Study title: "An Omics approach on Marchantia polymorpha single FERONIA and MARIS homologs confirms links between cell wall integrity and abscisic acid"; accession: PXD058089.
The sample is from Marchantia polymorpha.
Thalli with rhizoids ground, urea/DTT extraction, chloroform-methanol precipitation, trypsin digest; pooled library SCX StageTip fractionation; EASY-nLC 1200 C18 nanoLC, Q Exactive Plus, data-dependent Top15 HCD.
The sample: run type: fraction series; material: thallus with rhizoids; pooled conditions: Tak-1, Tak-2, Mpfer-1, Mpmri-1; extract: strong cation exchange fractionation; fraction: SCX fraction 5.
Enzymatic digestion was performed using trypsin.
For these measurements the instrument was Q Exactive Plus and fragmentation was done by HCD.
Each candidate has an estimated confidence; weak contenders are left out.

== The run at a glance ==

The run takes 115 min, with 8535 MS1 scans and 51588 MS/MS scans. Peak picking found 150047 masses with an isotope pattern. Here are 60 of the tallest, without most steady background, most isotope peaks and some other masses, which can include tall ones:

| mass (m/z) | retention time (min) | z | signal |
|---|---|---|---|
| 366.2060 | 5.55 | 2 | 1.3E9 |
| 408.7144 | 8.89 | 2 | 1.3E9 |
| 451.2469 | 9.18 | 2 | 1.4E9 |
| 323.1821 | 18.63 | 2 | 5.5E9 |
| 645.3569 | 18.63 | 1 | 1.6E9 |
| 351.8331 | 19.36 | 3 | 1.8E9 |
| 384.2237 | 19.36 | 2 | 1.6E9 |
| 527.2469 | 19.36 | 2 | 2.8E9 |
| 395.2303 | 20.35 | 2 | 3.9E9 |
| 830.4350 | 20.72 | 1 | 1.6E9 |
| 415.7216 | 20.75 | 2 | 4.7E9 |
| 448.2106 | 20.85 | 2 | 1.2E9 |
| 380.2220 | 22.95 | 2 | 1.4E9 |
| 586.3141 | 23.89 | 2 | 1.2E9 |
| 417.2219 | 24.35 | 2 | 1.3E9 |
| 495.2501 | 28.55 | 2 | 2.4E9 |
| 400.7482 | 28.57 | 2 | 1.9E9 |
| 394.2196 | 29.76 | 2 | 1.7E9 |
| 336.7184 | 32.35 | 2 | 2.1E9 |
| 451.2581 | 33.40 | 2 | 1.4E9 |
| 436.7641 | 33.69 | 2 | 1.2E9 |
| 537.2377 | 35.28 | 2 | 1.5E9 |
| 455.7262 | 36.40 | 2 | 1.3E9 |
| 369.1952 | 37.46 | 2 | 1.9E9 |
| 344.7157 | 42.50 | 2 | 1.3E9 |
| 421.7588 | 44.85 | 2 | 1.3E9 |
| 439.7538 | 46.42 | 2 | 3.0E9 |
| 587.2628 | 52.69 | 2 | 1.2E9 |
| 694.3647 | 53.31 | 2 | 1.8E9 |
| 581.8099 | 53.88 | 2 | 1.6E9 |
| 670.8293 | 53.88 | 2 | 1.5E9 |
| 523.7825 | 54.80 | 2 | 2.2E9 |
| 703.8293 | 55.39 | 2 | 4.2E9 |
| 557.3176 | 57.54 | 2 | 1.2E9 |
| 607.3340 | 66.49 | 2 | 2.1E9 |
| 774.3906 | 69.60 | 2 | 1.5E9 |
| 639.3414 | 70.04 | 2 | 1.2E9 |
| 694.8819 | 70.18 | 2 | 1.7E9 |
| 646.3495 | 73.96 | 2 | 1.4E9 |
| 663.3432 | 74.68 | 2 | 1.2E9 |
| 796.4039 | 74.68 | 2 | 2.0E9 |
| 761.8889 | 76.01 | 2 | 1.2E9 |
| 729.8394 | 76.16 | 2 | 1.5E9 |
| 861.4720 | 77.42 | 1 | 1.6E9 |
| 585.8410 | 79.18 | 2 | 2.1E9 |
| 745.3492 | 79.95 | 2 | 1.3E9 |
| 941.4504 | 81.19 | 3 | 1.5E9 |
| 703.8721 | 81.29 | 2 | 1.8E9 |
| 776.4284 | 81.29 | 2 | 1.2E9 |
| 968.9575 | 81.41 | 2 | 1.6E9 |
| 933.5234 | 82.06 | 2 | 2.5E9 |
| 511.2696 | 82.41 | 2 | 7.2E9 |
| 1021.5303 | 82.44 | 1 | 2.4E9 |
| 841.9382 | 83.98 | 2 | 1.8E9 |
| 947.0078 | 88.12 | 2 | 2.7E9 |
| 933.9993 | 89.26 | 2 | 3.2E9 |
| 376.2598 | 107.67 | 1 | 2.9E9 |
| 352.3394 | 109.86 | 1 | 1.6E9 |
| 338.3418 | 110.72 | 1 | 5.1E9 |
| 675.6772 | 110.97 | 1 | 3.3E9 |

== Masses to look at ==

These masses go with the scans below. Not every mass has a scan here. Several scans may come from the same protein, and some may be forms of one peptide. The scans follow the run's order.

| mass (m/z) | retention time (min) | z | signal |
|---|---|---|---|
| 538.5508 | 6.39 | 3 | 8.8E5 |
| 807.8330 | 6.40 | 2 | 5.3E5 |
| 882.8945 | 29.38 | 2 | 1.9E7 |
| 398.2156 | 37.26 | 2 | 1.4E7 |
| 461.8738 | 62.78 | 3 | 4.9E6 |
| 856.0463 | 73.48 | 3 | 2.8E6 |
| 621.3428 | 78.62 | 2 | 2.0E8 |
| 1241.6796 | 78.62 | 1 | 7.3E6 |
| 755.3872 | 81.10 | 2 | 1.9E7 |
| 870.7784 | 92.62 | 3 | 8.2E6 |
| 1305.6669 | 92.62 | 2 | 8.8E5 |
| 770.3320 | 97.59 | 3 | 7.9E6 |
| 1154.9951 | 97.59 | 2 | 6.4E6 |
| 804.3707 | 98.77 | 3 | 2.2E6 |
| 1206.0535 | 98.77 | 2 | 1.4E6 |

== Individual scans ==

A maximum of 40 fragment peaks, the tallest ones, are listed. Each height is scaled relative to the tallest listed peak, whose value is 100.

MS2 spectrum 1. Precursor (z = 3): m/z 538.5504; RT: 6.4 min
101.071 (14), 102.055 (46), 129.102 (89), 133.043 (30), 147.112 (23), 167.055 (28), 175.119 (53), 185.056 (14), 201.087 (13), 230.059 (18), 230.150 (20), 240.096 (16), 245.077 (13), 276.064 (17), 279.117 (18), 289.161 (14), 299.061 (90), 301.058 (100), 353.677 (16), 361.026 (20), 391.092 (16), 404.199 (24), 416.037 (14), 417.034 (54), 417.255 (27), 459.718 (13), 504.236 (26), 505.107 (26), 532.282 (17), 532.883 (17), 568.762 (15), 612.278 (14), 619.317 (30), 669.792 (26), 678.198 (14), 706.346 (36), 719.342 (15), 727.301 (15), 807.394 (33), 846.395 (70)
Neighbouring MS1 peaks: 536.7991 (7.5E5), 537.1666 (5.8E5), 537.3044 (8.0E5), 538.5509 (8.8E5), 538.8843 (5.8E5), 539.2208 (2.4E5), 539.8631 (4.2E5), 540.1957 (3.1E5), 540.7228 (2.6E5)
ID: C[Carbamidomethyl]DDSEAETSSDGGRK
How sure: confident, 99%
Source protein: Ion transport domain-containing protein (AXG93_509s1530, A0A176W9B8)
Peak annotations: 147.112 [y1], 417.255 [y4], 532.282 [y5], 619.317 [y6], 706.346 [y7], 353.677 [y7++], 807.394 [y8], 404.199 [y8++], 504.236 [y10++], 568.762 [y11++], 612.278 [y12++], 669.792 [y13++], 727.301 [y14++], 276.064 [b2], 391.092 [b3], 678.198 [b6], 129.102 [y1-H2O], 459.718 [y9-H2O++], 133.043 [a1], 102.055 [imm E]

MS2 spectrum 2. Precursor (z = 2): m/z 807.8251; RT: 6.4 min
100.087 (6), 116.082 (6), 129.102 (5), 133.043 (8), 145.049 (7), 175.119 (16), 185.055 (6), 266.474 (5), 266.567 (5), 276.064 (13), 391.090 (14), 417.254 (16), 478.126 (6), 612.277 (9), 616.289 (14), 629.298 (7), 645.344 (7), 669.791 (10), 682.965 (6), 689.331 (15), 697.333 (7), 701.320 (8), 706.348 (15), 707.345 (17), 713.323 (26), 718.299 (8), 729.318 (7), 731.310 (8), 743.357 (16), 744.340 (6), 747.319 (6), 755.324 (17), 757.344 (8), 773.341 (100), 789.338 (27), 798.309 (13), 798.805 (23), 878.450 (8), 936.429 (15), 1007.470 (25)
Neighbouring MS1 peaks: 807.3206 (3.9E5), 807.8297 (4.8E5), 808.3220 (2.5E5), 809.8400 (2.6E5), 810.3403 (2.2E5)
ID: C[Carbamidomethyl]DDSEAETSSDGGRK selected as M+1
How sure: confident, 99%
Source protein: Ion transport domain-containing protein (AXG93_509s1530, A0A176W9B8)
Peak annotations: 417.254 [y4], 706.348 [y7], 936.429 [y9], 1007.470 [y10], 612.277 [y12++], 669.791 [y13++], 276.064 [b2], 391.090 [b3], 478.126 [b4], 129.102 [y1-H2O], 718.299 [y14-H2O++], 133.043 [a1], 798.309 [parent-H2O++], 798.805 [parent-NH3++], 707.345 [y7 13C]

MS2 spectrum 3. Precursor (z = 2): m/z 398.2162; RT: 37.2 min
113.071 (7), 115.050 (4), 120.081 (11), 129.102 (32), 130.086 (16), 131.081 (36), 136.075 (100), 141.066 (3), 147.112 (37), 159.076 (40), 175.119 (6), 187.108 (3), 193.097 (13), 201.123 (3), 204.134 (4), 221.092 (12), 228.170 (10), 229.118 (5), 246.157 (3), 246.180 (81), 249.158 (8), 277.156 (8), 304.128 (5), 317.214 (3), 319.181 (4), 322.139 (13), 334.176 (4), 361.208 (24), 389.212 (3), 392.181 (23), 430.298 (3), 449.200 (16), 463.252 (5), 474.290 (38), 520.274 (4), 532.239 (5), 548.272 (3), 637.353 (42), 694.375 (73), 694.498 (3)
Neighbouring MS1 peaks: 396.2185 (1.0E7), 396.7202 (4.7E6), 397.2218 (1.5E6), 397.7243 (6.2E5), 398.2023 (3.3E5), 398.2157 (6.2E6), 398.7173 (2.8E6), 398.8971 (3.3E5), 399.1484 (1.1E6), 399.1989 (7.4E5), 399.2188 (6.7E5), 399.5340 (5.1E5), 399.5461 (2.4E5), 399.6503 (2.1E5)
ID: TGYLDVK
How sure: confident, 99%
Source protein: Ion transport domain-containing protein (AXG93_509s1530, A0A176W9B8)
Peak annotations: 147.112 [y1], 246.180 [y2], 361.208 [y3], 474.290 [y4], 637.353 [y5], 319.181 [y5++], 694.375 [y6], 159.076 [b2], 322.139 [b3], 129.102 [y1-H2O], 130.086 [y1-NH3], 228.170 [y2-H2O], 141.066 [b2-H2O], 304.128 [b3-H2O], 532.239 [b5-H2O], 131.081 [a2], 389.212 [parent-H2O++], 193.097 [internal GY-CO], 201.123 [internal LD-CO], 221.092 [internal GY], 229.118 [internal LD], 249.158 [internal YL-CO], 277.156 [internal YL], 334.176 [internal GYL], 392.181 [internal YLD], 449.200 [internal GYLD], 136.075 [imm Y]

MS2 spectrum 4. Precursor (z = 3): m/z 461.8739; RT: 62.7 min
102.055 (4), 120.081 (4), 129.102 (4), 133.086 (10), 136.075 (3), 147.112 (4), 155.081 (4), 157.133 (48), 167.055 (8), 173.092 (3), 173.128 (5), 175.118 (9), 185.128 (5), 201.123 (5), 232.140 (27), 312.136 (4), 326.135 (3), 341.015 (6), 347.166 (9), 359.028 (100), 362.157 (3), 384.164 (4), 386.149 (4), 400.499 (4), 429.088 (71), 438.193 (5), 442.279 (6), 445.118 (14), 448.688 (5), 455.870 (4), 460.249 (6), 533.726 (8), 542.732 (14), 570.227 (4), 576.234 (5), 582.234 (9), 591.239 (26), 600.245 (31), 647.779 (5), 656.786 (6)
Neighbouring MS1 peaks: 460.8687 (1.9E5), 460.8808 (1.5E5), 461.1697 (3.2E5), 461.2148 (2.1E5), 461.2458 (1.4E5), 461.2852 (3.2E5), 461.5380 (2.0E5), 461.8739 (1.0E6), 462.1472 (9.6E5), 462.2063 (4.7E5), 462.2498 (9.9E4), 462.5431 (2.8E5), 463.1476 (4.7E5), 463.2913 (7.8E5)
ID: unknown

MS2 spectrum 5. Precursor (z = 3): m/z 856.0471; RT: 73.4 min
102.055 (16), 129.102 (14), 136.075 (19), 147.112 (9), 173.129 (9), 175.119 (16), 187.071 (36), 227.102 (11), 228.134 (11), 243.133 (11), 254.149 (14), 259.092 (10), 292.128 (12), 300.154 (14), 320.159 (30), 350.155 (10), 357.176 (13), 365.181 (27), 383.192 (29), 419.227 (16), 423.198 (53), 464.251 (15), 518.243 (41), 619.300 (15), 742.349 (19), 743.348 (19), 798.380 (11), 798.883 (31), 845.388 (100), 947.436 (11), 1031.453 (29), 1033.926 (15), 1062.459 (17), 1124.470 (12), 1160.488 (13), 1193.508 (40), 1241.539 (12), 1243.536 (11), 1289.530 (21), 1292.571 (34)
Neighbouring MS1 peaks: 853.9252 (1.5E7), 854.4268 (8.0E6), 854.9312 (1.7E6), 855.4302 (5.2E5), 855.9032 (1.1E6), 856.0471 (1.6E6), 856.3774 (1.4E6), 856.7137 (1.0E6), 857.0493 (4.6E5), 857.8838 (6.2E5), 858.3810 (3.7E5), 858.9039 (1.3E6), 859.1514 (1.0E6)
ID: EGITVDEYQEIEEGEPETPAHGH
How sure: fairly confident, 90%
Source protein: Cystinosin homolog (AXG93_3810s1010, A0A176VE14)
Peak annotations: 350.155 [y3], 518.243 [y5], 619.300 [y6], 845.388 [y8], 423.198 [y8++], 1031.453 [y10], 1160.488 [y11], 1289.530 [y12], 1033.926 [y18++], 187.071 [b2], 300.154 [b3], 383.192 [b4-H2O], 102.055 [a1], 227.102 [internal EP], 243.133 [internal EI], 259.092 [internal EE], 292.128 [internal YQ], 136.075 [imm Y]

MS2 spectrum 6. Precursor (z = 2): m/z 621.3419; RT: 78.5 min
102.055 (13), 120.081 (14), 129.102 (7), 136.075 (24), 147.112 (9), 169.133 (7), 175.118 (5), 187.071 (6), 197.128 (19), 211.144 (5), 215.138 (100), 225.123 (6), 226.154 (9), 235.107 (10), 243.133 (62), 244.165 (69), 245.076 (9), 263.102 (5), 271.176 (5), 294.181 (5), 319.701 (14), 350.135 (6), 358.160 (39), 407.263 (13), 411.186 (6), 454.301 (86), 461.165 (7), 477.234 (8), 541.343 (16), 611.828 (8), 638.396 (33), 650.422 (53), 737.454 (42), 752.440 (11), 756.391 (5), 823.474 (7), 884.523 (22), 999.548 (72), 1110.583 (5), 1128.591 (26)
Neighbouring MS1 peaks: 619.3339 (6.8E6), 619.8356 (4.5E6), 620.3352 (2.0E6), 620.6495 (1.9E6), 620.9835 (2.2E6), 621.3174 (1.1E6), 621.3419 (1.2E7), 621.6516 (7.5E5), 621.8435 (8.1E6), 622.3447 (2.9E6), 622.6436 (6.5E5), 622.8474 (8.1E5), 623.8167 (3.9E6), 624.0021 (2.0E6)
ID: IEDFSPVPLPK
How sure: confident, 99%
Source protein: Gelsolin-like domain-containing protein (Mp_7g09750, A0AAF6BXV9)
Peak annotations: 147.112 [y1], 244.165 [y2], 454.301 [y4], 650.422 [y6], 737.454 [y7], 884.523 [y8], 999.548 [y9], 1128.591 [y10], 243.133 [b2], 358.160 [b3], 129.102 [y1-H2O], 226.154 [y2-H2O], 1110.583 [y10-H2O], 225.123 [b2-H2O], 215.138 [a2], 169.133 [internal PV-CO], 197.128 [internal PV], 211.144 [internal PL], 235.107 [internal FS], 245.076 [internal ED], 263.102 [internal DF], 294.181 [internal PVP], 350.135 [internal DFS], 407.263 [internal PVPL], 102.055 [imm E], 120.081 [imm F]

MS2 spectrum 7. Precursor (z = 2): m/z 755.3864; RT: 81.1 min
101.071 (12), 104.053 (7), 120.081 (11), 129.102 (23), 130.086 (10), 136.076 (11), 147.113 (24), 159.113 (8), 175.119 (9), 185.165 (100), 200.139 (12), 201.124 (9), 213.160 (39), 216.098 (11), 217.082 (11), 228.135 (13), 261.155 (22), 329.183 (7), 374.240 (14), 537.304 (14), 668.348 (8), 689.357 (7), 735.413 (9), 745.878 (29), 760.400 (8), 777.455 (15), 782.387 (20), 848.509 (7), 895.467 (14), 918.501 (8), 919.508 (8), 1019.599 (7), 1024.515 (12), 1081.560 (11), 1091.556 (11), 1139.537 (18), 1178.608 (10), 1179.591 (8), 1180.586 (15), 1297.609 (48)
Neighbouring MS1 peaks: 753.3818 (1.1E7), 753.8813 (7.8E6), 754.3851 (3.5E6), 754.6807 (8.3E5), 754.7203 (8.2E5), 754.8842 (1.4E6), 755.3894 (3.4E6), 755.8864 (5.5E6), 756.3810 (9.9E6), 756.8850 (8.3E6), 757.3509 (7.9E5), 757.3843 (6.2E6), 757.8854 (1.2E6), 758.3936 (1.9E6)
ID: VLGTDELNMYLNK
How sure: confident, 99%
Source protein: non-specific serine/threonine protein kinase (AXG93_1617s1020, A0A176W6M7)
Peak annotations: 147.113 [y1], 261.155 [y2], 374.240 [y3], 537.304 [y4], 668.348 [y5], 782.387 [y6], 895.467 [y7], 1024.515 [y8], 1139.537 [y9], 1297.609 [y11], 213.160 [b2], 129.102 [y1-H2O], 130.086 [y1-NH3], 185.165 [a2], 200.139 [internal LN-CO], 217.082 [internal TD], 228.135 [internal LN], 104.053 [imm M], 136.076 [imm Y]

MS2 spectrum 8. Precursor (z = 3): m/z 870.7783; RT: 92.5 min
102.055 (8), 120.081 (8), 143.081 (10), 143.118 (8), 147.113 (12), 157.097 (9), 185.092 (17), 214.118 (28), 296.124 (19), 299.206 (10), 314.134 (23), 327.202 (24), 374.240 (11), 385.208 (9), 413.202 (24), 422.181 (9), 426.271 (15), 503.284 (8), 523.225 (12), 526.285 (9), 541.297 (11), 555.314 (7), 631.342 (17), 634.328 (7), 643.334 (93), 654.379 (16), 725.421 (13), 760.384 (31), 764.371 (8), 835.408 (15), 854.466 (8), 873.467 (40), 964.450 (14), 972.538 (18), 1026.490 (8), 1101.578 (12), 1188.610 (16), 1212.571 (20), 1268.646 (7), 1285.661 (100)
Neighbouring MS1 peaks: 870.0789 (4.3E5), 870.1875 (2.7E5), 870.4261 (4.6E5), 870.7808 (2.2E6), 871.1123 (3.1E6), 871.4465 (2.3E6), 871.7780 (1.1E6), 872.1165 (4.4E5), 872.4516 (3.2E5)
ID: AAALVDLAEDGEGIPSEVLEQENLK
How sure: confident, 99%
Source protein: Ion transport domain-containing protein (AXG93_509s1530, A0A176W9B8)
Peak annotations: 147.113 [y1], 374.240 [y3], 503.284 [y4], 631.342 [y5], 760.384 [y6], 873.467 [y7], 972.538 [y8], 1101.578 [y9], 1188.610 [y10], 1285.661 [y11], 643.334 [y11++], 143.081 [b2], 214.118 [b3], 327.202 [b4], 426.271 [b5], 541.297 [b6], 654.379 [b7], 725.421 [b8], 854.466 [b9], 1212.571 [b13], 1268.646 [y11-NH3], 634.328 [y11-H2O++], 299.206 [a4], 157.097 [internal PS-CO], 185.092 [internal PS], 296.124 [internal PSE-H2O], 314.134 [internal PSE], 413.202 [internal PSEV], 526.285 [internal PSEVL], 102.055 [imm E]
Probable second peptide in the scan: LEQSNALFEGSDVAALEAQLTC[Carbamidomethyl]SR, 3+, precursor 870.42. Ions: 422.181 [y3], 764.371 [y6], 835.408 [y7], 964.450 [y8]

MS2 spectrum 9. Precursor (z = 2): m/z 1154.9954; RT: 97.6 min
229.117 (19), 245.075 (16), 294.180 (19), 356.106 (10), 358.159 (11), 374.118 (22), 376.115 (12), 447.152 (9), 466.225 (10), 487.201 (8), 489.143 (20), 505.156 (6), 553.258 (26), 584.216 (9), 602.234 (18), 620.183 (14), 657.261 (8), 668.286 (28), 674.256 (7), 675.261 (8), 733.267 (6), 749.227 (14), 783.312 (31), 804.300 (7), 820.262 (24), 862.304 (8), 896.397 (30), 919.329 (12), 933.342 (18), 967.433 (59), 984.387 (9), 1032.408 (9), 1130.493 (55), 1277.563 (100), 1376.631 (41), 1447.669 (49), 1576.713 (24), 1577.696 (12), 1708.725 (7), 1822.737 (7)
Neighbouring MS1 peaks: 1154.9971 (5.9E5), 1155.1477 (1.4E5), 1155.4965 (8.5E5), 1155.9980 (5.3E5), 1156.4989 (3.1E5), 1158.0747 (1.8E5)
ID: IDEEDMEAVFYALDDSGDFK
How sure: confident, 99%
Source protein: Ion transport domain-containing protein (AXG93_509s1530, A0A176W9B8)
Peak annotations: 294.180 [y2], 466.225 [y4], 553.258 [y5], 668.286 [y6], 783.312 [y7], 896.397 [y8], 967.433 [y9], 1130.493 [y10], 1277.563 [y11], 1376.631 [y12], 1447.669 [y13], 1576.713 [y14], 229.117 [b2], 358.159 [b3], 487.201 [b4], 733.267 [b6], 862.304 [b7], 933.342 [b8], 1032.408 [b9], 584.216 [b5-H2O], 245.075 [internal DE], 356.106 [internal DEE-H2O], 374.118 [internal DEE], 376.115 [internal EDM], 447.152 [internal DMEA], 489.143 [internal DEED], 505.156 [internal EEDM]

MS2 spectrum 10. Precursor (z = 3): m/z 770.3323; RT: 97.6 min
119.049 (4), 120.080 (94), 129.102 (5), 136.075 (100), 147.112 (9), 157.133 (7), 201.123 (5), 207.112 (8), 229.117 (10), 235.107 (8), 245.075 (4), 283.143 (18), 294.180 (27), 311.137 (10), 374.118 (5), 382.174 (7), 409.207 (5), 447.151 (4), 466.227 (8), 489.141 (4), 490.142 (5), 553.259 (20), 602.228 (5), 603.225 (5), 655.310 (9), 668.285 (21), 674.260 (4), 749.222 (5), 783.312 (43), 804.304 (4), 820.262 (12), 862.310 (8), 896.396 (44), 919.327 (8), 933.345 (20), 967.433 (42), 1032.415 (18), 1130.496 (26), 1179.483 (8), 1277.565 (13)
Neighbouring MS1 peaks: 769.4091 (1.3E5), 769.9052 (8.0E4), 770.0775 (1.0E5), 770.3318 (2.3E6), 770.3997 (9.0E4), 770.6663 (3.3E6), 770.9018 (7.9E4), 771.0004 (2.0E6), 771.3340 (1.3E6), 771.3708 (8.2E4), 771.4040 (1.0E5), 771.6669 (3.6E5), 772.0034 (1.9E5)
The same neutral mass as scan 9, at another charge and at about the same time. Shared peaks include that scan's y4, y5, y6, y7, y8, y9, y10 and y11.
ID: IDEEDMEAVFYALDDSGDFK
How sure: confident, 99%
Source protein: Ion transport domain-containing protein (AXG93_509s1530, A0A176W9B8)
Peak annotations: 147.112 [y1], 294.180 [y2], 409.207 [y3], 466.227 [y4], 553.259 [y5], 668.285 [y6], 783.312 [y7], 896.396 [y8], 967.433 [y9], 1130.496 [y10], 1277.565 [y11], 229.117 [b2], 602.228 [b5], 862.310 [b7], 933.345 [b8], 1032.415 [b9], 1179.483 [b10], 129.102 [y1-H2O], 201.123 [a2], 207.112 [internal YA-CO], 235.107 [internal YA], 245.075 [internal DE], 283.143 [internal FY-CO], 311.137 [internal FY], 374.118 [internal DEE], 382.174 [internal FYA], 447.151 [internal DMEA], 489.141 [internal DEED], 120.080 [imm F], 136.075 [imm Y]

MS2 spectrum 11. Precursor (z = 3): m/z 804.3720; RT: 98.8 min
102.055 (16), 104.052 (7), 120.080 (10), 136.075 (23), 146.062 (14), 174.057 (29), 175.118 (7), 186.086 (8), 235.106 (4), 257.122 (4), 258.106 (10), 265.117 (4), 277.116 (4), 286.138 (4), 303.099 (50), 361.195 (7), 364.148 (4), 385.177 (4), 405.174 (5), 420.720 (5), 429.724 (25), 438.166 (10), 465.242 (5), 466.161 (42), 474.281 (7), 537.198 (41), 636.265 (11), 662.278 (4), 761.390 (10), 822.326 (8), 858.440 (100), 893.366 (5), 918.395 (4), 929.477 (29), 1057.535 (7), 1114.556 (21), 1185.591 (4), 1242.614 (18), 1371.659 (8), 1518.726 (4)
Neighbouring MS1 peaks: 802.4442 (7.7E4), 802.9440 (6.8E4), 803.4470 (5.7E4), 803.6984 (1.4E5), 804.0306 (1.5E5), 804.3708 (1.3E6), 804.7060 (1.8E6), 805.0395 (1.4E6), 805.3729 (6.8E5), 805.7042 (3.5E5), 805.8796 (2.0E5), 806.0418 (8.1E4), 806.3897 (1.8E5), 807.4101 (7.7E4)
ID: [Acetyl]-MEYAVDAAFEGAGQAPGTEIWR
How sure: confident, 99%
Source protein: Gelsolin-like domain-containing protein (Mp_7g09750, A0AAF6BXV9)
Peak annotations: 175.118 [y1], 361.195 [y2], 474.281 [y3], 761.390 [y6], 858.440 [y7], 429.724 [y7++], 929.477 [y8], 465.242 [y8++], 1057.535 [y9], 1114.556 [y10], 1185.591 [y11], 1242.614 [y12], 1371.659 [y13], 1518.726 [y14], 174.057 [b1], 303.099 [b2], 466.161 [b3], 537.198 [b4], 636.265 [b5], 822.326 [b7], 893.366 [b8], 420.720 [y7-H2O++], 146.062 [a1], 438.166 [a3], 186.086 [internal GQ], 235.106 [internal YA], 257.122 [internal AGQ], 258.106 [internal DAA], 277.116 [internal FE], 286.138 [internal AVD], 364.148 [internal EYA], 405.174 [internal DAAF], 102.055 [imm E], 104.052 [imm M], 120.080 [imm F], 136.075 [imm Y]

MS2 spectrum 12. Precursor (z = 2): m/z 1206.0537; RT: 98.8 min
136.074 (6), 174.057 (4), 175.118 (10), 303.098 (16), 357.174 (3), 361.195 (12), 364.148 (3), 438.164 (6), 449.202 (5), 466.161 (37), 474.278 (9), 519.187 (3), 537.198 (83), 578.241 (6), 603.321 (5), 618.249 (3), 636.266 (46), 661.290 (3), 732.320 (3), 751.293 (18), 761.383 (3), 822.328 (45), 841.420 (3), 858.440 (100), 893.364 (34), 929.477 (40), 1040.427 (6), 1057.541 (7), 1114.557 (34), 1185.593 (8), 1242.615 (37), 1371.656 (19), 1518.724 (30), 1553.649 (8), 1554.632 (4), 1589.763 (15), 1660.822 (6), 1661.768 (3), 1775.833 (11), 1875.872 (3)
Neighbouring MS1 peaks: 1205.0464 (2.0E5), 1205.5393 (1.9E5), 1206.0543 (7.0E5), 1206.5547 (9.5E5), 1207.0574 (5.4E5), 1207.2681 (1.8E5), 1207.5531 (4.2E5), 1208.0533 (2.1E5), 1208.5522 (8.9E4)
Same neutral mass as scan 11, in a different charge state and at about the same time. Recurring here: that scan's y7, y8, y9, y10, y11, y12, y13 and y14.
ID: [Acetyl]-MEYAVDAAFEGAGQAPGTEIWR
How sure: confident, 99%
Source protein: Gelsolin-like domain-containing protein (Mp_7g09750, A0AAF6BXV9)
Peak annotations: 175.118 [y1], 361.195 [y2], 474.278 [y3], 603.321 [y4], 761.383 [y6], 858.440 [y7], 929.477 [y8], 1057.541 [y9], 1114.557 [y10], 1185.593 [y11], 1242.615 [y12], 1371.656 [y13], 1518.724 [y14], 1589.763 [y15], 1775.833 [y17], 174.057 [b1], 303.098 [b2], 466.161 [b3], 537.198 [b4], 636.266 [b5], 751.293 [b6], 822.328 [b7], 893.364 [b8], 1040.427 [b9], 1553.649 [b15], 841.420 [y7-NH3], 519.187 [b4-H2O], 618.249 [b5-H2O], 438.164 [a3], 357.174 [internal AVDA], 364.148 [internal EYA], 449.202 [internal YAVD], 136.074 [imm Y]

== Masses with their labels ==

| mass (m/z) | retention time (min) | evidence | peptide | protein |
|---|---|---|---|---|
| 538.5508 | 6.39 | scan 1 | C[Carbamidomethyl]DDSEAETSSDGGRK | Ion transport domain-containing protein (A0A176W9B8) |
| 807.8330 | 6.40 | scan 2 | C[Carbamidomethyl]DDSEAETSSDGGRK selected as M+1 | Ion transport domain-containing protein (A0A176W9B8) |
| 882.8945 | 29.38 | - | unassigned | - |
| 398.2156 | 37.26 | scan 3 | TGYLDVK | Ion transport domain-containing protein (A0A176W9B8) |
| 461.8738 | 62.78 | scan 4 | unassigned | - |
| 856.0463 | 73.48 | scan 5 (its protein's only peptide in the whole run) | EGITVDEYQEIEEGEPETPAHGH | Cystinosin homolog (A0A176VE14) (rests on one peptide) |
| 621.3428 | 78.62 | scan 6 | IEDFSPVPLPK | Gelsolin-like domain-containing protein (A0AAF6BXV9) |
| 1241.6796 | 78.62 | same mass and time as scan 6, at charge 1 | IEDFSPVPLPK | Gelsolin-like domain-containing protein (A0AAF6BXV9) |
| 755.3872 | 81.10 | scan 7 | VLGTDELNMYLNK | non-specific serine/threonine protein kinase (A0A176W6M7) |
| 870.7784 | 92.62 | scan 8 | AAALVDLAEDGEGIPSEVLEQENLK | Ion transport domain-containing protein (A0A176W9B8) |
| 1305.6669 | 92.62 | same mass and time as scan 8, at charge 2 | AAALVDLAEDGEGIPSEVLEQENLK | Ion transport domain-containing protein (A0A176W9B8) |
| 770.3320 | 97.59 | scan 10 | IDEEDMEAVFYALDDSGDFK | Ion transport domain-containing protein (A0A176W9B8) |
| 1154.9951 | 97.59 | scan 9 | IDEEDMEAVFYALDDSGDFK | Ion transport domain-containing protein (A0A176W9B8) |
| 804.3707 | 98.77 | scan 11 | [Acetyl]-MEYAVDAAFEGAGQAPGTEIWR | Gelsolin-like domain-containing protein (A0AAF6BXV9) |
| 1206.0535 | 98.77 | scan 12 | [Acetyl]-MEYAVDAAFEGAGQAPGTEIWR | Gelsolin-like domain-containing protein (A0AAF6BXV9) |

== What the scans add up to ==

- Scans 1, 2, 3, 8, 9 and 10: 4 peptides of Ion transport domain-containing protein (AXG93_509s1530, A0A176W9B8). These scans cover residues 45-69, 351-357, 375-394 and 701-715 of its 753 residues.
- Scans 6, 11 and 12: 2 peptides of Gelsolin-like domain-containing protein (Mp_7g09750, A0AAF6BXV9). These scans cover residues 1-33 of its 343 residues.